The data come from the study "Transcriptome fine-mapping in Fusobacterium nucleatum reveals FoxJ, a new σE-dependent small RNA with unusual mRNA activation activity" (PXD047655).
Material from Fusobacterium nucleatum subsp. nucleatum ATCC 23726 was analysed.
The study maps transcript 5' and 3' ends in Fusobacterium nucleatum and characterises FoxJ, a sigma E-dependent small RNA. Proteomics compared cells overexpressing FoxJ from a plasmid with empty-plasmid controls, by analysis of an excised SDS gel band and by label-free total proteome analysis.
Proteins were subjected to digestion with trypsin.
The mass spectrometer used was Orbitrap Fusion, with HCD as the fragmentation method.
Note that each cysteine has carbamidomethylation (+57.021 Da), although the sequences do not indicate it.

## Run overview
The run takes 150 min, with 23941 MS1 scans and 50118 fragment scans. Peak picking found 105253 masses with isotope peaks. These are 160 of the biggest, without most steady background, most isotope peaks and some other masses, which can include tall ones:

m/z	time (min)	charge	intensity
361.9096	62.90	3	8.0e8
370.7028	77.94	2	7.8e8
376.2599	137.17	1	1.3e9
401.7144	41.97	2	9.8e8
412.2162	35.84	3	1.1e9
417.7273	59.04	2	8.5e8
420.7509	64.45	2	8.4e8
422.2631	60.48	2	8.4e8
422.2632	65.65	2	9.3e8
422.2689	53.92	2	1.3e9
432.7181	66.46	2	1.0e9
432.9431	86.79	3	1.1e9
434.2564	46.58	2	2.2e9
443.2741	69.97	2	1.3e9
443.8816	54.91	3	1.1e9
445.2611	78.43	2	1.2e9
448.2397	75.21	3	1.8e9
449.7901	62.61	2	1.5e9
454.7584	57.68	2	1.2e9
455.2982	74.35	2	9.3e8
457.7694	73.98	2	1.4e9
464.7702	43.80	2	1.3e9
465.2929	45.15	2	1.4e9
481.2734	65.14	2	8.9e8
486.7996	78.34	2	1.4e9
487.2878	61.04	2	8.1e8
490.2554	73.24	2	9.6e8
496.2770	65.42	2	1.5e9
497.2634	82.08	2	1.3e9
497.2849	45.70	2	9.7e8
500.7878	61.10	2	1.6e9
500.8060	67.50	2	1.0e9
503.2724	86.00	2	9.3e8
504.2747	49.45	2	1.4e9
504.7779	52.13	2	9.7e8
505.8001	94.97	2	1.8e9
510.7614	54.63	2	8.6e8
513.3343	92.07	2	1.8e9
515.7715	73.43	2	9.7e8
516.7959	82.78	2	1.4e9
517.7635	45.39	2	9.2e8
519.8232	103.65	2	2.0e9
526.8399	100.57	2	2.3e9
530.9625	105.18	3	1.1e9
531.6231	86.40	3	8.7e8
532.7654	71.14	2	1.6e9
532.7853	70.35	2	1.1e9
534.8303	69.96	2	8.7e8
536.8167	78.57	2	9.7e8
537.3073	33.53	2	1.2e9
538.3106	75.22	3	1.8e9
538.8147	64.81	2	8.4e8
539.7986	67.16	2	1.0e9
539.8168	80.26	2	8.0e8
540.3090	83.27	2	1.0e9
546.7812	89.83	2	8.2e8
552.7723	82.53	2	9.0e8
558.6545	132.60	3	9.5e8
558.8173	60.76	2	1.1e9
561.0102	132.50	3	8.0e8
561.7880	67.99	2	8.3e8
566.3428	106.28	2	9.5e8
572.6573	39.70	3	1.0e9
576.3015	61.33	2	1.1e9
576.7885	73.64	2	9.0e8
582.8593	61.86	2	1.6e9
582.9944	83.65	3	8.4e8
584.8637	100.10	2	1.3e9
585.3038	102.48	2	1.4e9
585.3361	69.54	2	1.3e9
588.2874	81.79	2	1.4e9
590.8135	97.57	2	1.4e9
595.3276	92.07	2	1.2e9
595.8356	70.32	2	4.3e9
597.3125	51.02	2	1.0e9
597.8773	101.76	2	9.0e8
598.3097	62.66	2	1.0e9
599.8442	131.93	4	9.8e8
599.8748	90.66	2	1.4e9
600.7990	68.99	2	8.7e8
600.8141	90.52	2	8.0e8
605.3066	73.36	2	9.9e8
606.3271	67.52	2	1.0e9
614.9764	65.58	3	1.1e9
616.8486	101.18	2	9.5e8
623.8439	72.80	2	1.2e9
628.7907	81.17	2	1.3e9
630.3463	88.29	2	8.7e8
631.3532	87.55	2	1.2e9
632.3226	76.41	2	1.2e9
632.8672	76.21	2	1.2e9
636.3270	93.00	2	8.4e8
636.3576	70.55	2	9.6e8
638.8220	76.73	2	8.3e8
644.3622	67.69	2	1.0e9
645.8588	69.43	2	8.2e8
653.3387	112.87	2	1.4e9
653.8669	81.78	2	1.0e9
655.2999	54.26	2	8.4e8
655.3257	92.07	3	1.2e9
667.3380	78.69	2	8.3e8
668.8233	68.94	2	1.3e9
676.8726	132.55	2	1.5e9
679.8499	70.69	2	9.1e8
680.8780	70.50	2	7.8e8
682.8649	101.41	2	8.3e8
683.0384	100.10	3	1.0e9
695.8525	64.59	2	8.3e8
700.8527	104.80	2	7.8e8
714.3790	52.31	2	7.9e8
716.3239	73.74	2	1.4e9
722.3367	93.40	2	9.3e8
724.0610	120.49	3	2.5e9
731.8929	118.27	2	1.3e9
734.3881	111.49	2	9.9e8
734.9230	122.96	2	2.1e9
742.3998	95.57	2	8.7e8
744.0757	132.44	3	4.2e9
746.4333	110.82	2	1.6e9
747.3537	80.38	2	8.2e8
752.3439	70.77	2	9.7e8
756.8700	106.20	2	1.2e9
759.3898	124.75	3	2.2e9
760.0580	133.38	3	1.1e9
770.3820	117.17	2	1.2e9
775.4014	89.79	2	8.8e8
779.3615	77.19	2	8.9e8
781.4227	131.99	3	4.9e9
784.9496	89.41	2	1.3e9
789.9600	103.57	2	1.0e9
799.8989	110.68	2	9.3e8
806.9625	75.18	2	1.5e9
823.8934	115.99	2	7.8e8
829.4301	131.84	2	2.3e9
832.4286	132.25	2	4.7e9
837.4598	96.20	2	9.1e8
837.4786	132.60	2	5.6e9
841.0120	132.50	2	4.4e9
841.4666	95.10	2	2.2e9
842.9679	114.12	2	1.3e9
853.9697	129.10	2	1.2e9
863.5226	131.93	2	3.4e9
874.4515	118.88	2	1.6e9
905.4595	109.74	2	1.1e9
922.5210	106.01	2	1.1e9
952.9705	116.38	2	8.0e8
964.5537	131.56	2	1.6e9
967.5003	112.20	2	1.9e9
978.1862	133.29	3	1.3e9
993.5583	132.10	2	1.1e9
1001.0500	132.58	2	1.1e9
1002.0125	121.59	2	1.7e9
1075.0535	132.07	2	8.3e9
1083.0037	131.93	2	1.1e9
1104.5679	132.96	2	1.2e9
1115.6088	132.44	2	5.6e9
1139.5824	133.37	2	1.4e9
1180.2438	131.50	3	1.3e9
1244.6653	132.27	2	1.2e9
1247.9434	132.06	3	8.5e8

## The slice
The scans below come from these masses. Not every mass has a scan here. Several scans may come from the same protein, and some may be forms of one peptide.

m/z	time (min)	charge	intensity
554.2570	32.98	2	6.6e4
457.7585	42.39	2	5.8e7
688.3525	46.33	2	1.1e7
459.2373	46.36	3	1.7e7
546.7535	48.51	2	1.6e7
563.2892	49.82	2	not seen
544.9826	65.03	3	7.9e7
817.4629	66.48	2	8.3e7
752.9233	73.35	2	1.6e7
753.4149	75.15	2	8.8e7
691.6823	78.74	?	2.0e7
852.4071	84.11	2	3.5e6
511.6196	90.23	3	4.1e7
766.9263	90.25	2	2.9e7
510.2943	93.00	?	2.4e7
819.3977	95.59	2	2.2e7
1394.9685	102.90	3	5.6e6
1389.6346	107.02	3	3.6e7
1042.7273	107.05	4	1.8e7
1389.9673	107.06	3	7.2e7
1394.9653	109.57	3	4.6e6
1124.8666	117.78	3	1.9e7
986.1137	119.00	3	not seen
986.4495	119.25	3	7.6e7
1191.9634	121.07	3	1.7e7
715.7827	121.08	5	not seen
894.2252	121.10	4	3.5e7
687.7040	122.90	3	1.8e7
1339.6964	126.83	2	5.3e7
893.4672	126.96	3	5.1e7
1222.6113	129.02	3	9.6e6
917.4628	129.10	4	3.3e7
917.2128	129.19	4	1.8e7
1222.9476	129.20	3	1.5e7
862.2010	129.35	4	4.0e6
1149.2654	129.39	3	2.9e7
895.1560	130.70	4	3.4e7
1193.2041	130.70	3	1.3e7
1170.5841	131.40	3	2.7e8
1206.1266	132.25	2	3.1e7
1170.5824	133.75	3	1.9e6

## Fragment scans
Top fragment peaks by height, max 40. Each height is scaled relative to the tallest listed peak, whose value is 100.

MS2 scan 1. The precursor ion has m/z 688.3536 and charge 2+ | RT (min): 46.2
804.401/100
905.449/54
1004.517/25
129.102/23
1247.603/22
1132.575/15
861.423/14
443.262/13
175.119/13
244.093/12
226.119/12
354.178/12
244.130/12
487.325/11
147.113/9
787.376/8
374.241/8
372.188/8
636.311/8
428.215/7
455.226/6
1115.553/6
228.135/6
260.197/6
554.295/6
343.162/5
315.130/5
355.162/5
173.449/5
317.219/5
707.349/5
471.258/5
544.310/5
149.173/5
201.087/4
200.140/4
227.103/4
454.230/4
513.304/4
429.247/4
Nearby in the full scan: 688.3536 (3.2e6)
Leading candidate: KDQVTPAGQFER
ID confidence: confident, 99%
Protein: Formate acetyltransferase (pflB, D5RDZ7)
Annotation:
175.119 y1 +R
636.311 y5
707.349 y6 +A
354.178 y6²⁺
804.401 y7 +P
905.449 y8 +T
1004.517 y9 +V
1132.575 y10 +Q
1247.603 y11 +D
244.130 b2 +KD
372.188 b3 +Q
471.258 b4 +V
787.376 y7-NH3
1115.553 y10-NH3
226.119 b2-H2O
227.103 b2-NH3
355.162 b3-NH3
454.230 b4-NH3
554.295 b5-H2O
443.262 a4
200.140 internal QV-CO
228.135 internal QV
244.093 internal DQ
343.162 internal DQV

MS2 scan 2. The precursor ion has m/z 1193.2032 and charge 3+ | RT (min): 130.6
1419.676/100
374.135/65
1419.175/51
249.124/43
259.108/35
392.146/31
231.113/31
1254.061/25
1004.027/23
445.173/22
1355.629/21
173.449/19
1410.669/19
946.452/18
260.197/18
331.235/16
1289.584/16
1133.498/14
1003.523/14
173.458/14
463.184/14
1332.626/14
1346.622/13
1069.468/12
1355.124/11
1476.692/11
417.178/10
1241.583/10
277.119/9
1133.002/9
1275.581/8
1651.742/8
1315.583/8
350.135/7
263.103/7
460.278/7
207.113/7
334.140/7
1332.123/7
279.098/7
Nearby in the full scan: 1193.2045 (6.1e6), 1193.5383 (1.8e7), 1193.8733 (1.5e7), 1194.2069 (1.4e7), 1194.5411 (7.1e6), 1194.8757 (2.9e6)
Leading candidate: EFDAYDPEEMTEDVIRDREEMFEQLEALK
ID confidence: fairly confident, 90%
Protein: Formate acetyltransferase (pflB, D5RDZ7)
Annotation:
260.197 y2 +LK
331.235 y3 +A
460.278 y4 +E
1003.523 y16²⁺
1419.175 y23²⁺
1476.692 y24²⁺ +D
277.119 b2 +EF
392.146 b3 +D
463.184 b4 +A
1410.669 y23-NH3²⁺
259.108 b2-H2O
374.135 b3-H2O
445.173 b4-H2O
249.124 a2
263.103 internal FD
279.098 internal YD
334.140 internal FDA
350.135 internal DAY
1004.027 y16²⁺+i
1419.676 y23²⁺+i

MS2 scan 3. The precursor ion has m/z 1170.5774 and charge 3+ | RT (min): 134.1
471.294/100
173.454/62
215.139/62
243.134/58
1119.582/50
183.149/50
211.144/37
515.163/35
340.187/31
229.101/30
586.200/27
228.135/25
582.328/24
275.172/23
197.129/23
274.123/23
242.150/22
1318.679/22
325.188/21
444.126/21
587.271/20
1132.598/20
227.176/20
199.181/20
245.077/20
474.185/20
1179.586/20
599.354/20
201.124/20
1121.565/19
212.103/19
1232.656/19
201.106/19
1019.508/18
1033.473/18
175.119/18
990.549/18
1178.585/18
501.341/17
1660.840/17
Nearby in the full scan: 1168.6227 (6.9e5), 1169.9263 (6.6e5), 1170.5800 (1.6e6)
Leading candidate: MAAAYGFDIGRPAETAQEAIQWTYFGYLGAIK
ID confidence: tentative, 60%
Next best: ELPLPM(ox)MNILNGGAHADSAVDVQEFMIQPVGAK with an M+1 precursor [doubtful, 15%]
Another sequence also explains some of the peaks.
Protein: Formate acetyltransferase (pflB, D5RDZ7), if the peptide is right
Annotation for the first candidate:
501.341 y5
1132.598 y10
1318.679 y11 +W
274.123 b3 +MAA
1121.565 y20-H2O²⁺

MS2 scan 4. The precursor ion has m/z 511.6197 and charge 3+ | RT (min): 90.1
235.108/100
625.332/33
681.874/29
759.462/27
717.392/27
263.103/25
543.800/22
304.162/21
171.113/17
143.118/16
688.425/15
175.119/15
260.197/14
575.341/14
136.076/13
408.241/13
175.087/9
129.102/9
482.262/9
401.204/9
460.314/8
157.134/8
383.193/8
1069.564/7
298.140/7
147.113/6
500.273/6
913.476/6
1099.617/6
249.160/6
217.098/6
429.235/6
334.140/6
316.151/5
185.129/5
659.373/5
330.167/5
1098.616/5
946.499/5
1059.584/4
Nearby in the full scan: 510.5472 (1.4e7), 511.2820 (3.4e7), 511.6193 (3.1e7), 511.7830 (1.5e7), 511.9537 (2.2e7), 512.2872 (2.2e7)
Leading candidate: VALYGVDRLIEER
ID confidence: confident, 99%
Protein: Formate acetyltransferase (pflB, D5RDZ7)
Annotation:
175.119 y1 +R
304.162 y2 +E
659.373 y5 +LIE
408.241 y6²⁺ +R
543.800 y9²⁺ +GVD
625.332 y10²⁺ +Y
681.874 y11²⁺ +L
717.392 y12²⁺ +A
171.113 b2 +VA
913.476 y7-NH3
1069.564 y9-NH3
143.118 a2
157.134 internal AL-CO
185.129 internal AL
136.076 Y immonium
Further peaks fit a co-eluting peptide: DFAIDTVIK, charge 2, m/z 511.28; its peaks: y1 147.113, y2 260.197, b2 263.103, b3 334.140, y4 460.314, y5 575.341, y6 688.425, y7 759.462

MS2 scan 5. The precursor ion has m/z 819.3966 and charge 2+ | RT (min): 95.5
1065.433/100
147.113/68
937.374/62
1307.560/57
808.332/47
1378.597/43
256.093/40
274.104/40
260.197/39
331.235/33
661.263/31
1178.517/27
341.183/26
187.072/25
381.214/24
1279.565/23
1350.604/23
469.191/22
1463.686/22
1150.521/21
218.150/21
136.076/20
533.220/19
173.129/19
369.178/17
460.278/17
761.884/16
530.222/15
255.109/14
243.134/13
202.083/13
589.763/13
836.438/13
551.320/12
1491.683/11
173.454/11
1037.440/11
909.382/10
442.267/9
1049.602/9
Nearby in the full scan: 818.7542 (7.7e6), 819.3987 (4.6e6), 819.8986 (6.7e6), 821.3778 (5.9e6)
Compared with scan 2, the neutral mass is about 1939.81 Da lighter. Recurring here: that scan's y2, y3 and y4.
Leading candidate: DREEMFEQLEALK
ID confidence: confident, 99%
Protein: Formate acetyltransferase (pflB, D5RDZ7)
Annotation:
147.113 y1 +K
260.197 y2 +L
331.235 y3 +A
460.278 y4 +E
761.884 y12²⁺
530.222 b4
661.263 b5 +M
808.332 b6 +F
937.374 b7 +E
469.191 b7²⁺
1065.433 b8 +Q
533.220 b8²⁺
1178.517 b9 +L
589.763 b9²⁺
1307.560 b10 +E
1378.597 b11 +A
1491.683 b12 +L
442.267 y4-H2O
255.109 b2-NH3
909.382 a7
1037.440 a8
1150.521 a9
1279.565 a10
1350.604 a11
1463.686 a12
243.134 internal LE

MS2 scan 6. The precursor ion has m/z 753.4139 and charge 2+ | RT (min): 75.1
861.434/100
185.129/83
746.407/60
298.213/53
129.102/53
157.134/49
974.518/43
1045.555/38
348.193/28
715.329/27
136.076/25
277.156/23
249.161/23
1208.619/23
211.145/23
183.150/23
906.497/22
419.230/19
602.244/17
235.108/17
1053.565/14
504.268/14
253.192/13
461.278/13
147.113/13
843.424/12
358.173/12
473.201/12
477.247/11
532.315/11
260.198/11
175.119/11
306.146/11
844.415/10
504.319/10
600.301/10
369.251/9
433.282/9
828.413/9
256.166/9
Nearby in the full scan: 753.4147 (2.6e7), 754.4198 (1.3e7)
Leading candidate: ALLYAIN(deam)GGKDELK
ID confidence: tentative, 50%
Next best: ALLYAIN(deam)GGKDEIK [tentative, 50%]
Leucine and isoleucine cannot be told apart here.
Protein: Formate acetyltransferase (pflB, D5RDZ7)
Annotation for the first candidate:
147.113 y1 +K
260.198 y2 +L
504.268 y4 +DE
746.407 y7 +GGK
861.434 y8 +N(deam)
974.518 y9 +I
1045.555 y10 +A
1208.619 y11 +Y
185.129 b2 +AL
298.213 b3 +L
461.278 b4 +Y
532.315 b5 +A
129.102 y1-H2O
843.424 y8-H2O
844.415 y8-NH3
157.134 a2
433.282 a4
504.319 a5
235.108 internal YA
249.161 internal LY-CO
277.156 internal LY
348.193 internal LYA
358.173 internal N(deam)GGK
136.076 Y immonium

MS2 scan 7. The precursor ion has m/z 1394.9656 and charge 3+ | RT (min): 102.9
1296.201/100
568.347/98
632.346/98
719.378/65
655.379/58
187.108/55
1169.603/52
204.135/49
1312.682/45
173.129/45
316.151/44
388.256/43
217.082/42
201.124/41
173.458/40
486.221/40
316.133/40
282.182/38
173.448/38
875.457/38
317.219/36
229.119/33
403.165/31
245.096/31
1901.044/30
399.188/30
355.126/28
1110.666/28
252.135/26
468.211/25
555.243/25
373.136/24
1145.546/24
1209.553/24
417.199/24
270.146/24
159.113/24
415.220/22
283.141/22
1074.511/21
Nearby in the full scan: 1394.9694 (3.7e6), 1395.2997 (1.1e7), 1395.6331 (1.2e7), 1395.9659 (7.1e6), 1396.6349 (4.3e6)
Leading candidate: VSIDTSSLQYENDDIMRPQFGEDYGIACCVSPM(ox)AIGK
ID confidence: tentative, 60%
Protein: Formate acetyltransferase (pflB, D5RDZ7), if the peptide is right
Annotation:
204.135 y2 +GK
317.219 y3 +I
159.113 y3²⁺
388.256 y4 +A
632.346 y6 +PM(ox)
719.378 y7 +S
1209.553 y11
187.108 b2 +VS
415.220 b4 +ID
568.347 y6-CH4SO
655.379 y7-CH4SO
1074.511 y10-CH4SO
1145.546 y11-CH4SO
282.182 b3-H2O
316.133 internal PM(ox)A
316.151 internal SID
403.165 internal SPM(ox)A
417.199 internal SIDT

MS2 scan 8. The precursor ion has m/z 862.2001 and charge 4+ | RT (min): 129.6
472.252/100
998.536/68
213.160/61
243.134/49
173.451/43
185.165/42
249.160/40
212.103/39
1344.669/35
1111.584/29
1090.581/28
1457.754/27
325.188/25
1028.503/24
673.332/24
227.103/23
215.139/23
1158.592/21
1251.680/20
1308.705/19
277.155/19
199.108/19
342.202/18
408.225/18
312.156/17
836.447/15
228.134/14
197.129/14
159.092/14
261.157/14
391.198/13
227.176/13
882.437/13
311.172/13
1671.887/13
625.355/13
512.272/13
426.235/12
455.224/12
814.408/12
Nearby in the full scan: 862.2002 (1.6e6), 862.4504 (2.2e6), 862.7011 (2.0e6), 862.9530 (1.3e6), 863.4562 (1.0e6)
Leading candidate: YLNTLYNLGTAPEPNLTILWSERLPENWK
ID confidence: fairly confident, 90%
Protein: Formate acetyltransferase (pflB, D5RDZ7)
Annotation:
673.332 y5
1158.592 y9
1344.669 y10 +W
1457.754 y11 +L
1671.887 y13 +TI
836.447 y13²⁺
998.536 y16²⁺ +PNL
1111.584 y18²⁺ +PE
277.155 b2 +YL
391.198 b3 +N
882.437 b7
249.160 a2
325.188 internal PNL
426.235 internal PNLT
159.092 W immonium

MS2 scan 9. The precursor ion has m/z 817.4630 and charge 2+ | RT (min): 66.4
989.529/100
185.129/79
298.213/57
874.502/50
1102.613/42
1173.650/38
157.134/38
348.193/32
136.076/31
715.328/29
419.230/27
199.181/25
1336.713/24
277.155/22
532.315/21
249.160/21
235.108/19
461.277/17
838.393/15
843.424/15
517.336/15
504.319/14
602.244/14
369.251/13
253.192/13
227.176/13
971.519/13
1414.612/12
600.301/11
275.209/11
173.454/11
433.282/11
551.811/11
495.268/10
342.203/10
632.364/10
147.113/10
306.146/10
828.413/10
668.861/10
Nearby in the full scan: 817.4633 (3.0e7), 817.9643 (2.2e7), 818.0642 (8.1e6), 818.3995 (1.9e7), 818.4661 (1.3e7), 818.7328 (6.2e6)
Leading candidate: ALLYAIN(deam)GGKDELKK
ID confidence: tentative, 50%
Next best: ALLYAIN(deam)GGKDEIKK [tentative, 50%]
Leucine and isoleucine cannot be told apart here.
Protein: Formate acetyltransferase (pflB, D5RDZ7)
Annotation for the first candidate:
147.113 y1 +K
275.209 y2 +K
517.336 y4 +EL
632.364 y5 +D
874.502 y8 +GGK
989.529 y9 +N(deam)
495.268 y9²⁺
1102.613 y10 +I
551.811 y10²⁺
1173.650 y11 +A
1336.713 y12 +Y
668.861 y12²⁺
185.129 b2 +AL
298.213 b3 +L
461.277 b4 +Y
532.315 b5 +A
971.519 y9-H2O
157.134 a2
433.282 a4
504.319 a5
199.181 internal LL-CO
227.176 internal LL
235.108 internal YA
249.160 internal LY-CO
277.155 internal LY
348.193 internal LYA
136.076 Y immonium

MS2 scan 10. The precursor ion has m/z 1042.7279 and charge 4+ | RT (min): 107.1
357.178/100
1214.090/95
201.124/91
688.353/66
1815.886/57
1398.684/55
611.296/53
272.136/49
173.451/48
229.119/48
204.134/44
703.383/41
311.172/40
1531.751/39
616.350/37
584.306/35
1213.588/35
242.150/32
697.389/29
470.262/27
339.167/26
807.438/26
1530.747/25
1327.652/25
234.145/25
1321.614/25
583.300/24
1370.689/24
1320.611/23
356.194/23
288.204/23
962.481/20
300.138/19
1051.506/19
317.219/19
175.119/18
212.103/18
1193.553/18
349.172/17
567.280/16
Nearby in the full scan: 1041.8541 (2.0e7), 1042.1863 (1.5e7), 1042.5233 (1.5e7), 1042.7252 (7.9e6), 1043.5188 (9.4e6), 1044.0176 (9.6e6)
Leading candidate: VSIDTSSLQYENDDIMRPQFGEDYGIACCVSPMAIGK with an M+1 precursor
ID confidence: tentative, 55%
Protein: Formate acetyltransferase (pflB, D5RDZ7), if the peptide is right
Annotation:
204.134 y2 +GK
317.219 y3 +I
616.350 y6 +PMA
703.383 y7 +S
962.481 y9 +CV
1193.553 y11 +AC

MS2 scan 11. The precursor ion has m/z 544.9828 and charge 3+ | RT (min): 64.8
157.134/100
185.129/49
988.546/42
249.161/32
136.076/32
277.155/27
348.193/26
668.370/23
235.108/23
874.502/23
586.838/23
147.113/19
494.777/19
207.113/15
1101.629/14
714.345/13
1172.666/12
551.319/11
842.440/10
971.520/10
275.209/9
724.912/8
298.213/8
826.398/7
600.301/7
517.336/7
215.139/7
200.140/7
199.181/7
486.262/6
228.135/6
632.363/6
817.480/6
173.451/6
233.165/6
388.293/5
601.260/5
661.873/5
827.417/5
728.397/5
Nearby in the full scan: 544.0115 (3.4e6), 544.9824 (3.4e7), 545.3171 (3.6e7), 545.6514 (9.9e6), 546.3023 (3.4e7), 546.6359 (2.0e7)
Leading candidate: ALLYAINGGKDELKK
ID confidence: tentative, 50%
Next best: ALLYAINGGKDEIKK [tentative, 50%]
Leucine and isoleucine cannot be told apart here.
Protein: Formate acetyltransferase (pflB, D5RDZ7)
Annotation for the first candidate:
147.113 y1 +K
275.209 y2 +K
388.293 y3 +L
517.336 y4 +E
632.363 y5 +D
817.480 y7 +GK
874.502 y8 +G
988.546 y9 +N
494.777 y9²⁺
1101.629 y10 +I
551.319 y10²⁺
1172.666 y11 +A
586.838 y11²⁺
668.370 y12²⁺ +Y
724.912 y13²⁺ +L
185.129 b2 +AL
298.213 b3 +L
971.520 y9-NH3
486.262 y9-NH3²⁺
157.134 a2
200.140 internal IN-CO
207.113 internal YA-CO
228.135 internal IN
235.108 internal YA
249.161 internal LY-CO
277.155 internal LY
348.193 internal LYA
136.076 Y immonium

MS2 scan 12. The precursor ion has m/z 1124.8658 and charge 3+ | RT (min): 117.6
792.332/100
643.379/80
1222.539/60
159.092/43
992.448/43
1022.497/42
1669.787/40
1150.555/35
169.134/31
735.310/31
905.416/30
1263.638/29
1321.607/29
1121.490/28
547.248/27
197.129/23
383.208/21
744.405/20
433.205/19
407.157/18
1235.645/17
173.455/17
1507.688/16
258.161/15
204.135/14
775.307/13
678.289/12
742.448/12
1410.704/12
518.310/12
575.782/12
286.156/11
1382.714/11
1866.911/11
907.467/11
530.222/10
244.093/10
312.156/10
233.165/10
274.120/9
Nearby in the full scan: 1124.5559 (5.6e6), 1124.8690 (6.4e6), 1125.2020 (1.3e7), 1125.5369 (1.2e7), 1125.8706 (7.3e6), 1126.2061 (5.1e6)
Leading candidate: FLRTPEYDQLFSGDPVWVTESIGGMNNDGK
ID confidence: confident, 99%
Protein: Formate acetyltransferase (pflB, D5RDZ7)
Annotation:
204.135 y2 +GK
433.205 y4 +ND
547.248 y5 +N
678.289 y6 +M
735.310 y7 +G
792.332 y8 +G
905.416 y9 +I
992.448 y10 +S
1121.490 y11 +E
1222.539 y12 +T
1321.607 y13 +V
1507.688 y14 +W
518.310 b4
744.405 b6 +PE
907.467 b7 +Y
1022.497 b8 +D
1150.555 b9 +Q
575.782 b9²⁺
1263.638 b10 +L
1410.704 b11 +F
1669.787 b14 +SGD
530.222 y5-NH3
775.307 y8-NH3
233.165 a2
1235.645 a10
1382.714 a11
169.134 internal PV-CO
197.129 internal PV
244.093 internal DQ
258.161 internal VW-CO
286.156 internal VW
312.156 internal DPV
383.208 internal PVW
407.157 internal YDQ
159.092 W immonium

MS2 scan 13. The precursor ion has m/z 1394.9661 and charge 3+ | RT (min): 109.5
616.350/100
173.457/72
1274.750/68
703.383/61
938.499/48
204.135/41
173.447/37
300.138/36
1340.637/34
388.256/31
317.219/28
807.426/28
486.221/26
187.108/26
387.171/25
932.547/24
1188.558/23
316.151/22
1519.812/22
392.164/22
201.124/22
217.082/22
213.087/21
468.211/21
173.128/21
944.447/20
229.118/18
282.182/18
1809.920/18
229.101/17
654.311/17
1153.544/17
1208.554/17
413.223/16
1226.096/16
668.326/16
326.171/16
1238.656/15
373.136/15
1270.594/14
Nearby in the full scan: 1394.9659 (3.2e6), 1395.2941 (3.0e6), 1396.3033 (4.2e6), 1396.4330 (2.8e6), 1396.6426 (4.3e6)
Leading candidate: VSIDTSSLQYENDDIM(ox)RPQFGEDYGIACCVSPMAIGK
ID confidence: tentative, 60%
Protein: Formate acetyltransferase (pflB, D5RDZ7), if the peptide is right
Annotation:
204.135 y2 +GK
317.219 y3 +I
388.256 y4 +A
616.350 y6 +PM
703.383 y7 +S
187.108 b2 +VS
282.182 b3-H2O
300.138 internal PMA
316.151 internal SID
387.171 internal SPMA
413.223 internal PMAI

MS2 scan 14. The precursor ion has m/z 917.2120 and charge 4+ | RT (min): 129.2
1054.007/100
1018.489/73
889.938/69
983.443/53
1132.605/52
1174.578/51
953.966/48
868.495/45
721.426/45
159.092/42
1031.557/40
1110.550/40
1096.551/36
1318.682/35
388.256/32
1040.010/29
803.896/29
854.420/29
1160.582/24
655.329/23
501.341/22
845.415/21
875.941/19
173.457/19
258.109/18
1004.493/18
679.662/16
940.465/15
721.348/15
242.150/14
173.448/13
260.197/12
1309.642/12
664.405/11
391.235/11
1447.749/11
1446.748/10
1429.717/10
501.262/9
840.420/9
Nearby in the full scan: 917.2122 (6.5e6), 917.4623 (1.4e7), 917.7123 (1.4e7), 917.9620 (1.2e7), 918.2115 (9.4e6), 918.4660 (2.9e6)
Leading candidate: RMAAAYGFDIGRPAETAQEAIQWTYFGYLGAIK
ID confidence: confident, 99%
Protein: Formate acetyltransferase (pflB, D5RDZ7)
Annotation:
260.197 y2 +IK
388.256 y4 +GA
501.341 y5 +L
664.405 y6 +Y
721.426 y7 +G
868.495 y8 +F
1031.557 y9 +Y
1132.605 y10 +T
1318.682 y11 +W
1446.748 y12 +Q
501.262 b5
721.348 b7 +YG
983.443 b9 +FD
1309.642 b12 +IGR
655.329 b12²⁺
803.896 b15²⁺ +PAE
854.420 b16²⁺ +T
889.938 b17²⁺ +A
953.966 b18²⁺ +Q
1018.489 b19²⁺ +E
1054.007 b20²⁺ +A
1110.550 b21²⁺ +I
1174.578 b22²⁺ +Q
845.415 b23³⁺ +W
1429.717 y12-NH3
242.150 internal IQ
258.109 internal QE
159.092 W immonium
1447.749 y12+i

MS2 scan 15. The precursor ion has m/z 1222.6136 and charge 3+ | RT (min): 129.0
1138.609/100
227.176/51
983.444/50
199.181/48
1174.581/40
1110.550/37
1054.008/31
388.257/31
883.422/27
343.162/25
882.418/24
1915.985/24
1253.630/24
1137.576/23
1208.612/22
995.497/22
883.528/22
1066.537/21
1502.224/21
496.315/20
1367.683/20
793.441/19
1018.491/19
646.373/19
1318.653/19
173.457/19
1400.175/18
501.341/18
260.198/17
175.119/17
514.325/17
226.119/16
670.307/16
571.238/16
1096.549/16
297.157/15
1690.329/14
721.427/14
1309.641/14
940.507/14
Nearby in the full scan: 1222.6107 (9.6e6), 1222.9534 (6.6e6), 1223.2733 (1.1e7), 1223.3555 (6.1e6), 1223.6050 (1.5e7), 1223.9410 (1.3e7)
Same neutral mass as scan 14, in a different charge state and at about the same time. Recurring here: that scan's b19²⁺, b20²⁺, b21²⁺, b22²⁺, y2, y4, y5 and y7.
Leading candidate: RMAAAYGFDIGRPAETAQEAIQWTYFGYLGAIK
ID confidence: fairly confident, 90%
Protein: Formate acetyltransferase (pflB, D5RDZ7)
Annotation:
260.198 y2 +IK
388.257 y4 +GA
501.341 y5 +L
721.427 y7 +GY
983.444 b9
1309.641 b12 +IGR
1018.491 b19²⁺
1054.008 b20²⁺ +A
1110.550 b21²⁺ +I
1174.581 b22²⁺ +Q

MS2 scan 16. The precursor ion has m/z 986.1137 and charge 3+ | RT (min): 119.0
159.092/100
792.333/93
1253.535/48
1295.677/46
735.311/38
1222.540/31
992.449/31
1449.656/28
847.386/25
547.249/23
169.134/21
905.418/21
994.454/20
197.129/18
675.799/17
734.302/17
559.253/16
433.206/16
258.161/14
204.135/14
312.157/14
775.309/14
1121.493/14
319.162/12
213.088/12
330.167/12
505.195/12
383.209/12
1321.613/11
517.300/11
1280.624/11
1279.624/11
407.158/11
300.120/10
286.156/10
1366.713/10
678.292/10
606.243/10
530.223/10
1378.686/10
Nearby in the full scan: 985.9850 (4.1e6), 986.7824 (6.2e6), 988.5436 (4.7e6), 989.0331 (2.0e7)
Against scan 12, the neutral mass is about 416.26 Da lighter. Recurring here: scan 12's y6, y7, y8, y9, y10, y11, y12 and y13. Shifted by that mass: that scan's b8 to 606.243 (b5 here), b9 to 734.302 (b6 here), b10 to 847.386 (b7 here), b11 to 994.454 (b8 here), b14 to 1253.535 (b11 here).
Leading candidate: TPEYDQLFSGDPVWVTESIGGMNNDGK
ID confidence: confident, 99%
Protein: Formate acetyltransferase (pflB, D5RDZ7)
Annotation:
204.135 y2 +GK
319.162 y3 +D
433.206 y4 +N
547.249 y5 +N
678.292 y6 +M
735.311 y7 +G
792.333 y8 +G
905.418 y9 +I
992.449 y10 +S
1121.493 y11 +E
1222.540 y12 +T
1321.613 y13 +V
606.243 b5
734.302 b6 +Q
847.386 b7 +L
994.454 b8 +F
1253.535 b11 +SGD
1449.656 b13 +PV
530.223 y5-NH3
775.309 y8-NH3
169.134 internal PV-CO
197.129 internal PV
213.088 internal DP
258.161 internal VW-CO
286.156 internal VW
312.157 internal DPV
330.167 internal VTE
383.209 internal PVW
407.158 internal YDQ
505.195 internal PEYD
159.092 W immonium

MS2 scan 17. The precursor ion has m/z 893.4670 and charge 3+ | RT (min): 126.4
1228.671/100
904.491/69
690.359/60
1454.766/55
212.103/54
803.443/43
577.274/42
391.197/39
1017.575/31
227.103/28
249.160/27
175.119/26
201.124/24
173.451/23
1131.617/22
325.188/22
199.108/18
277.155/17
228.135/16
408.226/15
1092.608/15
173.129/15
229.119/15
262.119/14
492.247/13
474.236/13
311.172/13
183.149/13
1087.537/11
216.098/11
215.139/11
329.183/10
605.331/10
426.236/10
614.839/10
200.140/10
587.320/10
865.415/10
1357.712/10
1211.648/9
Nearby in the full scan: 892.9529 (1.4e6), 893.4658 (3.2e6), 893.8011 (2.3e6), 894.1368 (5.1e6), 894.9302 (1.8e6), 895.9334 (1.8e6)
Against scan 8, the neutral mass is about 767.39 Da lighter. Recurring here: scan 8's b2 and b3. Moved by the same mass, divided by the ion's charge: scan 8's y10 to 577.274 (y4 here), y11 to 690.359 (y5 here), y13 to 904.491 (y7 here), y16²⁺ to 614.839 (y10²⁺ here).
Leading candidate: YLNTLYNLGTAPEPNLTILWSER
ID confidence: confident, 99%
Protein: Formate acetyltransferase (pflB, D5RDZ7)
Annotation:
175.119 y1 +R
577.274 y4 +WSE
690.359 y5 +L
803.443 y6 +I
904.491 y7 +T
1017.575 y8 +L
1131.617 y9 +N
1228.671 y10 +P
614.839 y10²⁺
1357.712 y11 +E
1454.766 y12 +P
277.155 b2 +YL
391.197 b3 +N
492.247 b4 +T
605.331 b5 +L
1211.648 y10-NH3
474.236 b4-H2O
587.320 b5-H2O
865.415 b7-NH3
249.160 a2
199.108 internal PE-CO
200.140 internal LN-CO
212.103 internal PN
215.139 internal TL
216.098 internal NT
227.103 internal PE
228.135 internal LN
311.172 internal LNT-H2O
325.188 internal PNL
329.183 internal LNT
426.236 internal PNLT

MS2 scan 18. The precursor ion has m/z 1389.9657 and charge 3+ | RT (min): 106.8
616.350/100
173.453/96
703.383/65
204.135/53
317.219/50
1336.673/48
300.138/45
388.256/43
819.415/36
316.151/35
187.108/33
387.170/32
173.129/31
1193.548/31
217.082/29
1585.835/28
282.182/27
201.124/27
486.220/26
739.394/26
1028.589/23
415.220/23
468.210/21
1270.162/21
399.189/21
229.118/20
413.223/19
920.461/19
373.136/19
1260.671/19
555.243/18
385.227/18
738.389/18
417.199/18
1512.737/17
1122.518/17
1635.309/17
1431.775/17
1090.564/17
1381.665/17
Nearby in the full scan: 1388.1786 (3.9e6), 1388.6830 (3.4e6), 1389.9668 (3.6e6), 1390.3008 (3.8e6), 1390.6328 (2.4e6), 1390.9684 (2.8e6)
Leading candidate: VSIDTSSLQYENDDIMRPQFGEDYGIACCVSPMAIGK with an M+1 precursor
ID confidence: tentative, 60%
Next best: VSIDTSSLQYEN(deam)DDIMRPQFGEDYGIACCVSPMAIGK [doubtful, 25%]
Protein: Formate acetyltransferase (pflB, D5RDZ7)
Annotation for the first candidate:
204.135 y2 +GK
317.219 y3 +I
388.256 y4 +A
616.350 y6 +PM
703.383 y7 +S
1122.518 y10 +CCV
1193.548 y11 +A
187.108 b2 +VS
415.220 b4 +ID
282.182 b3-H2O
300.138 internal PMA
316.151 internal SID
387.170 internal SPMA
413.223 internal PMAI
417.199 internal SIDT

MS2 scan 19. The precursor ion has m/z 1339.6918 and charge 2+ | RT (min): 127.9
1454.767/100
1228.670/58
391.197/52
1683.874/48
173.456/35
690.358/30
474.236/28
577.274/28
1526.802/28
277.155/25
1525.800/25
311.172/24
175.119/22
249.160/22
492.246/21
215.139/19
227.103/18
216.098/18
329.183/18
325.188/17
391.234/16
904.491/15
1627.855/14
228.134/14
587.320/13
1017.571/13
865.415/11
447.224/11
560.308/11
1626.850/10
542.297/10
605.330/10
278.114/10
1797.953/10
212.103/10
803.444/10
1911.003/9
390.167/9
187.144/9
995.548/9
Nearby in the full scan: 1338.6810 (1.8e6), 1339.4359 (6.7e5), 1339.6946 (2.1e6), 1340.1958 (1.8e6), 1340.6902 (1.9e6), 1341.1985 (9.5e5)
Same neutral mass as scan 17, in a different charge state. Shared peaks include that scan's y1, y4, y5, y6, y7, y8, y10 and y12.
Leading candidate: YLNTLYNLGTAPEPNLTILWSER
ID confidence: confident, 99%
Protein: Formate acetyltransferase (pflB, D5RDZ7)
Annotation:
175.119 y1 +R
577.274 y4 +WSE
690.358 y5 +L
803.444 y6 +I
904.491 y7 +T
1017.571 y8 +L
1228.670 y10 +PN
1454.767 y12 +PE
1525.800 y13 +A
1626.850 y14 +T
1683.874 y15 +G
1911.003 y17 +NL
277.155 b2 +YL
391.197 b3 +N
492.246 b4 +T
605.330 b5 +L
474.236 b4-H2O
587.320 b5-H2O
865.415 b7-NH3
249.160 a2
187.144 internal TL-CO
212.103 internal PN
215.139 internal TL
216.098 internal NT
227.103 internal PE
228.134 internal LN
278.114 internal YN
311.172 internal LNT-H2O
325.188 internal PNL
329.183 internal LNT
1526.802 y13+i
1627.855 y14+i

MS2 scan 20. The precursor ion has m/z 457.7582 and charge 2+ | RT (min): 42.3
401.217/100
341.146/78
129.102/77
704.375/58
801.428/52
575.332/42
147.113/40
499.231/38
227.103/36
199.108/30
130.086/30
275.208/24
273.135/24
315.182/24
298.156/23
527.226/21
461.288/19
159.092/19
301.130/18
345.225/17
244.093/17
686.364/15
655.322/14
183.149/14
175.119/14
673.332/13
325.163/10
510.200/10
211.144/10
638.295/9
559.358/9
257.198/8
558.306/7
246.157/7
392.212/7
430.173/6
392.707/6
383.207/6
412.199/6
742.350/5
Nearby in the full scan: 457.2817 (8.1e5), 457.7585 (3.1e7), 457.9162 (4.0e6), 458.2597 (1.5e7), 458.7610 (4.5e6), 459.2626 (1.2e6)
Leading candidate: LPENWKK
ID confidence: confident, 99%
Protein: Formate acetyltransferase (pflB, D5RDZ7)
Annotation:
147.113 y1 +K
275.208 y2 +K
461.288 y3 +W
575.332 y4 +N
704.375 y5 +E
801.428 y6 +P
401.217 y6²⁺
211.144 b2 +LP
129.102 y1-H2O
130.086 y1-NH3
257.198 y2-H2O
558.306 y4-NH3
686.364 y5-H2O
392.212 y6-H2O²⁺
392.707 y6-NH3²⁺
183.149 a2
199.108 internal PE-CO
227.103 internal PE
244.093 internal EN
273.135 internal NW-CO
301.130 internal NW
315.182 internal WK
341.146 internal PEN
430.173 internal ENW
527.226 internal PENW
655.322 internal PENWK
159.092 W immonium

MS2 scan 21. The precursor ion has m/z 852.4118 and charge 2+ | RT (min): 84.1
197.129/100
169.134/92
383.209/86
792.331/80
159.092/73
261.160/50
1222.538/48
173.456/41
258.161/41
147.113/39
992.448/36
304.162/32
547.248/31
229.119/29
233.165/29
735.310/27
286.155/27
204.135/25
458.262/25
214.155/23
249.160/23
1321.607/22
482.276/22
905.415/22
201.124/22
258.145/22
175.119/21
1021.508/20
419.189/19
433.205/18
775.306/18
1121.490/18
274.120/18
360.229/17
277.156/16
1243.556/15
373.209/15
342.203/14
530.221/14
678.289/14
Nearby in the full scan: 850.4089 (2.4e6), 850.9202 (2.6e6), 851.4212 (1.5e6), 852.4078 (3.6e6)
Relative to scan 16, the neutral mass is about 1252.51 Da lighter. Shared peaks include that scan's y6, y7, y8, y9, y10, y11, y12 and y13.
Leading candidate: PVWVTESIGGMNNDGK
ID confidence: confident, 99%
Protein: Formate acetyltransferase (pflB, D5RDZ7)
Annotation:
147.113 y1 +K
204.135 y2 +G
433.205 y4 +ND
547.248 y5 +N
678.289 y6 +M
735.310 y7 +G
792.331 y8 +G
905.415 y9 +I
992.448 y10 +S
1121.490 y11 +E
1222.538 y12 +T
1321.607 y13 +V
197.129 b2 +PV
383.209 b3 +W
482.276 b4 +V
530.221 y5-NH3
775.306 y8-NH3
169.134 a2
201.124 internal VT
258.145 internal SIG
258.161 internal VW-CO
286.155 internal VW
159.092 W immonium

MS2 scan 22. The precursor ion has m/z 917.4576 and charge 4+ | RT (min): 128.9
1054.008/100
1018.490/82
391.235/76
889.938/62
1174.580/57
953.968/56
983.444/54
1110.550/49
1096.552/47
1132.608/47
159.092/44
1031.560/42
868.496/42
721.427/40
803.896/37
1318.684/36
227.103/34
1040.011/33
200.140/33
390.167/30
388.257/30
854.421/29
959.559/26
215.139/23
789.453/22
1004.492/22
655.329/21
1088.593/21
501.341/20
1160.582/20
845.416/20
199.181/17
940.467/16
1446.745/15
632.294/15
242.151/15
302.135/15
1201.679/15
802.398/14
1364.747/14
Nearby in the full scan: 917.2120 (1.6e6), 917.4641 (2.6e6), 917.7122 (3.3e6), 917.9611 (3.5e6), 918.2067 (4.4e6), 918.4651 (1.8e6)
Leading candidate: RMAAAYGFDIGRPAETAQEAIQWTYFGYLGAIK with an M+1 precursor
ID confidence: confident, 98%
Protein: Formate acetyltransferase (pflB, D5RDZ7)
Annotation:
388.257 y4
501.341 y5 +L
721.427 y7 +GY
868.496 y8 +F
1031.560 y9 +Y
1132.608 y10 +T
1318.684 y11 +W
1446.745 y12 +Q
983.444 b9
655.329 b12²⁺ +IGR
803.896 b15²⁺ +PAE
854.421 b16²⁺ +T
889.938 b17²⁺ +A
953.968 b18²⁺ +Q
1018.490 b19²⁺ +E
1054.008 b20²⁺ +A
1110.550 b21²⁺ +I
1174.580 b22²⁺ +Q
845.416 b23³⁺ +W
242.151 internal IQ
302.135 internal AET
159.092 W immonium

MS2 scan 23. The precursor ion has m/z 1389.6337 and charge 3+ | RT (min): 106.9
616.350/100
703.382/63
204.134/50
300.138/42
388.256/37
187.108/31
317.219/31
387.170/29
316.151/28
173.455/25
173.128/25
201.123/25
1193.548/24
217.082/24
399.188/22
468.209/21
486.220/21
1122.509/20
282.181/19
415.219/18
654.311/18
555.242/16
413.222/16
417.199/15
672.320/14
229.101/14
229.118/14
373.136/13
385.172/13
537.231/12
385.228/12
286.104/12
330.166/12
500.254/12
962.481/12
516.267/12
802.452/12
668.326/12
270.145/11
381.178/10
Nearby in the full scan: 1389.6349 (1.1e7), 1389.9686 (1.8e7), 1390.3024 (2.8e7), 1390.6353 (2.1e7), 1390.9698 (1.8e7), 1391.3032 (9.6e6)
Leading candidate: VSIDTSSLQYENDDIMRPQFGEDYGIACCVSPMAIGK
ID confidence: fairly confident, 90%
Protein: Formate acetyltransferase (pflB, D5RDZ7)
Annotation:
204.134 y2 +GK
317.219 y3 +I
388.256 y4 +A
616.350 y6 +PM
703.382 y7 +S
802.452 y8 +V
962.481 y9 +C
1122.509 y10 +C
1193.548 y11 +A
187.108 b2 +VS
415.219 b4 +ID
516.267 b5 +T
282.181 b3-H2O
672.320 b7-H2O
173.128 internal SI-CO
201.123 internal SI
217.082 internal DT
229.101 internal PM
229.118 internal ID
300.138 internal PMA
316.151 internal SID
330.166 internal IDT
387.170 internal SPMA
413.222 internal PMAI
417.199 internal SIDT

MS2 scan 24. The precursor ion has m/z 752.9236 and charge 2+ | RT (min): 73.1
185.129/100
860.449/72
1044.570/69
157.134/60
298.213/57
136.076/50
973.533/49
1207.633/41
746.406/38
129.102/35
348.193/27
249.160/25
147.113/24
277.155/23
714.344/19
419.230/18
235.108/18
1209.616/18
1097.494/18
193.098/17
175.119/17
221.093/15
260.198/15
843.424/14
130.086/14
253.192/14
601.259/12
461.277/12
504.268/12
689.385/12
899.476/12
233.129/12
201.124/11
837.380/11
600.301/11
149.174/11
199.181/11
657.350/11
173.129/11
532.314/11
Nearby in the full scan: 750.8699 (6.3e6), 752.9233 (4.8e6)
Leading candidate: ALLYAINGGKDELK
ID confidence: tentative, 50%
Next best: ALLYAINGGKDEIK [tentative, 50%]
Leucine and isoleucine cannot be told apart here.
Protein: Formate acetyltransferase (pflB, D5RDZ7)
Annotation for the first candidate:
147.113 y1 +K
260.198 y2 +L
504.268 y4 +DE
689.385 y6 +GK
746.406 y7 +G
860.449 y8 +N
973.533 y9 +I
1044.570 y10 +A
1207.633 y11 +Y
185.129 b2 +AL
298.213 b3 +L
461.277 b4 +Y
532.314 b5 +A
129.102 y1-H2O
130.086 y1-NH3
843.424 y8-NH3
157.134 a2
235.108 internal YA
249.160 internal LY-CO
277.155 internal LY
348.193 internal LYA
136.076 Y immonium

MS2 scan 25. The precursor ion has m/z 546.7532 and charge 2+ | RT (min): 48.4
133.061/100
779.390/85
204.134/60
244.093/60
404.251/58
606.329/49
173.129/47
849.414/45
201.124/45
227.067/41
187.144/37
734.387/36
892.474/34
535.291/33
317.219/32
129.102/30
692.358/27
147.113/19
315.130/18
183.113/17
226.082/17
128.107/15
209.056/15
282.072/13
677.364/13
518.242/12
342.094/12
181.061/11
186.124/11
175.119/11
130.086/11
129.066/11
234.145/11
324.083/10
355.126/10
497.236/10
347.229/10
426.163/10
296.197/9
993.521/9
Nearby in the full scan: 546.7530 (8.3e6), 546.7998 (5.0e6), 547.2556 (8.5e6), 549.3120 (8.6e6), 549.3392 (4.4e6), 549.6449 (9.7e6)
Leading candidate: DQN(deam)GAAMSLGK
ID confidence: confident, 99%
Protein: Formate acetyltransferase (pflB, D5RDZ7)
Annotation:
147.113 y1 +K
204.134 y2 +G
317.219 y3 +L
404.251 y4 +S
535.291 y5 +M
606.329 y6 +A
677.364 y7 +A
734.387 y8 +G
849.414 y9 +N(deam)
244.093 b2 +DQ
129.102 y1-H2O
130.086 y1-NH3
186.124 y2-H2O
226.082 b2-H2O
227.067 b2-NH3
342.094 b3-NH3
129.066 internal GA
173.129 internal SL-CO
183.113 internal SL-H2O
201.124 internal SL
315.130 internal N(deam)GAA

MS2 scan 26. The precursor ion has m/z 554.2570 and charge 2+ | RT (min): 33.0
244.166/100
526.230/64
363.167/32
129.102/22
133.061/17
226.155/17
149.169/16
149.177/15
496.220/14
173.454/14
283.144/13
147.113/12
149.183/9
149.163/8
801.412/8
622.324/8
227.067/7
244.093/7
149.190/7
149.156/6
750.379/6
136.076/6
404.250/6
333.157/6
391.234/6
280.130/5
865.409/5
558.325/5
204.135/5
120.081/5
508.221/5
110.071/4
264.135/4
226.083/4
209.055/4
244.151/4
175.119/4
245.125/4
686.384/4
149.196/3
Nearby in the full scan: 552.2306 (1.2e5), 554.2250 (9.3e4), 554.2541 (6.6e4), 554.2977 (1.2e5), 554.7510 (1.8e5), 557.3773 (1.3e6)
Against scan 25, this peptide measures about 15.01 Da heavier. The peaks in common include scan 25's b2, y1, y2 and y4.
Leading candidate: DQNGAAM(ox)SLGK
ID confidence: fairly confident, 90%
Protein: Formate acetyltransferase (pflB, D5RDZ7)
Annotation:
147.113 y1 +K
204.135 y2 +G
404.250 y4 +SL
622.324 y6 +AM(ox)
750.379 y8 +GA
244.093 b2 +DQ
129.102 y1-H2O
558.325 y6-CH4SO
686.384 y8-CH4SO
226.083 b2-H2O
227.067 b2-NH3

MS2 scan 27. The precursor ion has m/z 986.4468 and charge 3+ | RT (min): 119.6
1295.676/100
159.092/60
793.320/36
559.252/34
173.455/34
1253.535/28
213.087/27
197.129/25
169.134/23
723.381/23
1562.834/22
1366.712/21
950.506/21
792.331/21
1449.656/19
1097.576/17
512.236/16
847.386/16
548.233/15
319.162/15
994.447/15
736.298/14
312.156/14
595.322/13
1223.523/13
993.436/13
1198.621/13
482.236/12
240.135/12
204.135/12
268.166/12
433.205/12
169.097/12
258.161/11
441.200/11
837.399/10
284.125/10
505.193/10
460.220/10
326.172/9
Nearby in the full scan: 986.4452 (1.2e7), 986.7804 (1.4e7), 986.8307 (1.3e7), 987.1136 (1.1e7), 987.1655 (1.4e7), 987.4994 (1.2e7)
Compared with scan 16, this peptide measures about 1.00 Da heavier. Shared peaks include that scan's b7, b8, b11, b13, y2, y3 and y4. Shifted by that mass: scan 16's y7 to 736.298, y8 to 793.320, y10 to 993.436, y12 to 1223.523.
Leading candidate: TPEYDQLFSGDPVWVTESIGGMN(deam)NDGK
ID confidence: fairly confident, 85%
Next best: TPEYDQLFSGDPVWVTESIGGMNN(deam)DGK [doubtful, 5%]
Localization is not certain.
Protein: Formate acetyltransferase (pflB, D5RDZ7)
Annotation for the first candidate:
204.135 y2 +GK
319.162 y3 +D
433.205 y4 +N
548.233 y5 +N(deam)
736.298 y7 +GM
793.320 y8 +G
993.436 y10 +SI
1223.523 y12 +TE
847.386 b7
994.447 b8 +F
1253.535 b11 +SGD
1449.656 b13 +PV
312.156 internal DPV
505.193 internal PEYD
159.092 W immonium

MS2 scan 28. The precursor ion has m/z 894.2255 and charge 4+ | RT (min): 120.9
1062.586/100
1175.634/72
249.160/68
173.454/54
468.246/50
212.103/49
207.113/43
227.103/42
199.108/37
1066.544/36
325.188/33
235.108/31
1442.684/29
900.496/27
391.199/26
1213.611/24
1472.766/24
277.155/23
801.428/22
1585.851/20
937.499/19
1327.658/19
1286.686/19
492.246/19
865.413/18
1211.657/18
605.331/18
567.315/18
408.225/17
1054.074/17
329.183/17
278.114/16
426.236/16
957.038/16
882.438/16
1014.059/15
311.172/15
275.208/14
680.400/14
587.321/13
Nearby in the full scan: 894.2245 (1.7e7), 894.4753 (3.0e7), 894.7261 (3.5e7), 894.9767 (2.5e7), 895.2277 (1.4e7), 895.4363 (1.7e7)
Relative to scan 8, this peptide measures about 128.10 Da heavier. Recurring here: scan 8's b2, b3 and b7. Moved by the same mass, divided by the ion's charge: scan 8's y5 to 801.428 (y6 here), y9 to 1286.686 (y10 here), y10 to 1472.766 (y11 here), y11 to 1585.851 (y12 here), y13²⁺ to 900.496 (y14²⁺ here).
Leading candidate: YLNTLYNLGTAPEPNLTILWSERLPENWKK
ID confidence: confident, 99%
Protein: Formate acetyltransferase (pflB, D5RDZ7)
Annotation:
275.208 y2 +KK
801.428 y6
1286.686 y10
1472.766 y11 +W
1585.851 y12 +L
900.496 y14²⁺ +TI
957.038 y15²⁺ +L
1014.059 y16²⁺ +N
1062.586 y17²⁺ +P
1175.634 y19²⁺ +PE
277.155 b2 +YL
391.199 b3 +N
492.246 b4 +T
605.331 b5 +L
882.438 b7 +YN
1054.074 y17-NH3²⁺
587.321 b5-H2O
865.413 b7-NH3
249.160 a2
199.108 internal PE-CO
212.103 internal PN
227.103 internal PE
278.114 internal YN
311.172 internal LNT-H2O
325.188 internal PNL
329.183 internal LNT
426.236 internal PNLT

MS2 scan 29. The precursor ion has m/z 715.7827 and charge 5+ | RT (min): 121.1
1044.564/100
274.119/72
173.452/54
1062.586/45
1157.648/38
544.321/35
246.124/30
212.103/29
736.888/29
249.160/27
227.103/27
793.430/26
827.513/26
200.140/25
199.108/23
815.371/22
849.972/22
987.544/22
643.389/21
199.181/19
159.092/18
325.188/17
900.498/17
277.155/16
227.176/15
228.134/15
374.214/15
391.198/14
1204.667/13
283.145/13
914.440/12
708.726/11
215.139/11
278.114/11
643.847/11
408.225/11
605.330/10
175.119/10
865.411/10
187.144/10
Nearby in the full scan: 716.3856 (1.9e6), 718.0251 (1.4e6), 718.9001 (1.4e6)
Leading candidate: YLNTLYNLGTAPEPNLTILWSERLPENWKK with an M+1 precursor
ID confidence: fairly confident, 85%
Protein: Formate acetyltransferase (pflB, D5RDZ7)
Annotation:
643.847 y10²⁺
736.888 y11²⁺ +W
793.430 y12²⁺ +L
849.972 y13²⁺ +I
900.498 y14²⁺ +T
1062.586 y17²⁺ +PNL
708.726 y17³⁺
277.155 b2 +YL
391.198 b3 +N
605.330 b5 +TL
865.411 b7-NH3
249.160 a2
325.188 internal PNL
159.092 W immonium

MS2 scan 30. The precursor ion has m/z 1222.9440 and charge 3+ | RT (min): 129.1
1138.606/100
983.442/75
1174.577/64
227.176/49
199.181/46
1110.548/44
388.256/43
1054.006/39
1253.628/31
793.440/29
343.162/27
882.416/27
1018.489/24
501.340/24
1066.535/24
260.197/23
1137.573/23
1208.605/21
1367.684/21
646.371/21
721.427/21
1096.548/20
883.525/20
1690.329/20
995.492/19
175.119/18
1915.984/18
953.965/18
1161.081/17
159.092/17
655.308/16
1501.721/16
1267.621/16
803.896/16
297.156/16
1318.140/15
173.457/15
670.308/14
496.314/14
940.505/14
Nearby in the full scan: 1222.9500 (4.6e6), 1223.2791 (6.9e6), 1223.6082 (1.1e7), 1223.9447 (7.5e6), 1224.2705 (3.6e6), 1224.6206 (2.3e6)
Leading candidate: RMAAAYGFDIGRPAETAQEAIQWTYFGYLGAIK with an M+1 precursor
ID confidence: fairly confident, 90%
Protein: Formate acetyltransferase (pflB, D5RDZ7)
Annotation:
260.197 y2 +IK
388.256 y4 +GA
501.340 y5 +L
721.427 y7 +GY
983.442 b9
803.896 b15²⁺
953.965 b18²⁺ +TAQ
1018.489 b19²⁺ +E
1054.006 b20²⁺ +A
1110.548 b21²⁺ +I
1174.577 b22²⁺ +Q
1267.621 b23²⁺ +W
1318.140 b24²⁺ +T
1501.721 b27²⁺ +YFG
159.092 W immonium

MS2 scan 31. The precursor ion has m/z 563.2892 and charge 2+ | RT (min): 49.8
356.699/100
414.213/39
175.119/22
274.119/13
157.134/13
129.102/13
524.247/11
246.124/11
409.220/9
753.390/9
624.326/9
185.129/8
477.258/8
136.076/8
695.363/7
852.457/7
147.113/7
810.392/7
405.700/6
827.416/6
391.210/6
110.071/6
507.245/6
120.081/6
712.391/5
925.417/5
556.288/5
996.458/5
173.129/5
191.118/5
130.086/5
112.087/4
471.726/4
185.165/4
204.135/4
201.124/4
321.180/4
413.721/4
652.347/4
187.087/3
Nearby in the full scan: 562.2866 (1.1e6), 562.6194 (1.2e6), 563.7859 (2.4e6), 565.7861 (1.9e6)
Leading candidate: SWVTKN(deam)AYR
ID confidence: confident, 99%
Protein: Formate acetyltransferase (pflB, D5RDZ7)
Annotation:
175.119 y1 +R
409.220 y3 +AY
524.247 y4 +N(deam)
652.347 y5 +K
753.390 y6 +T
852.457 y7 +V
274.119 b2 +SW
391.210 y3-H2O
246.124 a2
112.087 R-NH3 immonium
136.076 Y immonium

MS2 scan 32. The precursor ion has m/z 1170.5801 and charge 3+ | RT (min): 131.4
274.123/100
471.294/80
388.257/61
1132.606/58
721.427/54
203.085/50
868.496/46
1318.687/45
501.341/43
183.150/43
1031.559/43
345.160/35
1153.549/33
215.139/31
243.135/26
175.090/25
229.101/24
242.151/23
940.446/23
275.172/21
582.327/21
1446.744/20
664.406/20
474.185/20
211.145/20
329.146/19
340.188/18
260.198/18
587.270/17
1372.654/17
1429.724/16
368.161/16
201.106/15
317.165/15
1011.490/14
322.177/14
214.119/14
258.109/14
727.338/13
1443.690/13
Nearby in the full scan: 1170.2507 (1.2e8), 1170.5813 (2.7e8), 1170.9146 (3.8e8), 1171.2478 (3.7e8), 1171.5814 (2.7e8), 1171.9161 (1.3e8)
Compared with scan 14, the neutral mass is about 156.10 Da lighter. The peaks in common include that scan's y5, y6, y7, y8, y9, y10, y11 and y12. Shifted by that mass, divided by the ion's charge: that scan's b5 to 345.160 (b4 here), b12 to 1153.549 (b11 here), b19²⁺ to 940.446 (b18²⁺ here).
Leading candidate: MAAAYGFDIGRPAETAQEAIQWTYFGYLGAIK
ID confidence: fairly confident, 90%
Protein: Formate acetyltransferase (pflB, D5RDZ7)
Annotation:
260.198 y2 +IK
388.257 y4 +GA
501.341 y5 +L
664.406 y6 +Y
721.427 y7 +G
868.496 y8 +F
1031.559 y9 +Y
1132.606 y10 +T
1318.687 y11 +W
1446.744 y12 +Q
203.085 b2 +MA
274.123 b3 +A
345.160 b4 +A
1153.549 b11
940.446 b18²⁺
1429.724 y12-NH3
175.090 a2
317.165 a4
214.119 internal AAA
242.151 internal IQ
258.109 internal QE
329.146 internal AQE
368.161 internal YGF

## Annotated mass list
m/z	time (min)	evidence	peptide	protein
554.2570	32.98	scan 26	DQNGAAM(ox)SLGK	pflB
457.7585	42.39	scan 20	LPENWKK	pflB
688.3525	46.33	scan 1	KDQVTPAGQFER	pflB
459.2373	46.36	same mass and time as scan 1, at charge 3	KDQVTPAGQFER	pflB
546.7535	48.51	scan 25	DQN(deam)GAAMSLGK	pflB
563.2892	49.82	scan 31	SWVTKN(deam)AYR	pflB
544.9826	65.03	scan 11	ALLYAINGGKDELKK (I or L uncertain)	pflB
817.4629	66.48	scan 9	ALLYAIN(deam)GGKDELKK (I or L uncertain)	pflB
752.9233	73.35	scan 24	ALLYAINGGKDELK (I or L uncertain)	pflB
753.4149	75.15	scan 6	ALLYAIN(deam)GGKDELK (I or L uncertain)	pflB
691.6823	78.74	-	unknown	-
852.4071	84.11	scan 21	PVWVTESIGGMNNDGK	pflB
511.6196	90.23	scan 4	VALYGVDRLIEER	pflB
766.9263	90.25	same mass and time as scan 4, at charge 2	VALYGVDRLIEER	pflB
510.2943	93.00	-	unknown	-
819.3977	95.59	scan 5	DREEMFEQLEALK	pflB
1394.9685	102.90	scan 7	VSIDTSSLQYENDDIMRPQFGEDYGIACCVSPM(ox)AIGK (uncertain)	pflB, if the peptide is right
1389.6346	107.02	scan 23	VSIDTSSLQYENDDIMRPQFGEDYGIACCVSPMAIGK	pflB
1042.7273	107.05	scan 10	VSIDTSSLQYENDDIMRPQFGEDYGIACCVSPMAIGK with an M+1 precursor (uncertain)	pflB, if the peptide is right
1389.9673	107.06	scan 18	VSIDTSSLQYENDDIMRPQFGEDYGIACCVSPMAIGK with an M+1 precursor (modification uncertain)	pflB
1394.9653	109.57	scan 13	VSIDTSSLQYENDDIM(ox)RPQFGEDYGIACCVSPMAIGK (uncertain)	pflB, if the peptide is right
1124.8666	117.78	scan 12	FLRTPEYDQLFSGDPVWVTESIGGMNNDGK	pflB
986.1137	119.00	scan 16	TPEYDQLFSGDPVWVTESIGGMNNDGK	pflB
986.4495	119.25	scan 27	TPEYDQLFSGDPVWVTESIGGMN(deam)NDGK (site uncertain)	pflB
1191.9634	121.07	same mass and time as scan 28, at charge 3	YLNTLYNLGTAPEPNLTILWSERLPENWKK	pflB
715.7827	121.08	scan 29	YLNTLYNLGTAPEPNLTILWSERLPENWKK with an M+1 precursor	pflB
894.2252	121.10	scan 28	YLNTLYNLGTAPEPNLTILWSERLPENWKK	pflB
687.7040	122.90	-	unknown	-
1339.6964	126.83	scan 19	YLNTLYNLGTAPEPNLTILWSER	pflB
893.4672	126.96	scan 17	YLNTLYNLGTAPEPNLTILWSER	pflB
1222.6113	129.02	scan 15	RMAAAYGFDIGRPAETAQEAIQWTYFGYLGAIK	pflB
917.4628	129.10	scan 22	RMAAAYGFDIGRPAETAQEAIQWTYFGYLGAIK with an M+1 precursor	pflB
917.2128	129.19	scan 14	RMAAAYGFDIGRPAETAQEAIQWTYFGYLGAIK	pflB
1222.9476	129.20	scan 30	RMAAAYGFDIGRPAETAQEAIQWTYFGYLGAIK with an M+1 precursor	pflB
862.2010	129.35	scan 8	YLNTLYNLGTAPEPNLTILWSERLPENWK	pflB
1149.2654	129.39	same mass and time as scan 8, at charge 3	YLNTLYNLGTAPEPNLTILWSERLPENWK	pflB
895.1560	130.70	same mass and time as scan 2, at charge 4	EFDAYDPEEMTEDVIRDREEMFEQLEALK	pflB
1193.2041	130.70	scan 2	EFDAYDPEEMTEDVIRDREEMFEQLEALK	pflB
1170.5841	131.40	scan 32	MAAAYGFDIGRPAETAQEAIQWTYFGYLGAIK	pflB
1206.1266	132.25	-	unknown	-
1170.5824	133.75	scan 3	MAAAYGFDIGRPAETAQEAIQWTYFGYLGAIK (uncertain)	pflB, if the peptide is right

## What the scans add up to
- Scans 1, 2, 4, 5, 6, 8, 9, 11, 12, 14, 15, 16, 17, 18, 19, 20, 21, 22, 23, 24, 25, 26, 27, 28, 29, 30, 31 and 32: 18 peptides of Formate acetyltransferase (pflB, D5RDZ7). These scans cover residues 176-188, 191-219, 223-266, 305-373, 378-414 and 428-453 of its 743 residues. Scans 3, 7, 10 and 13 may belong here too.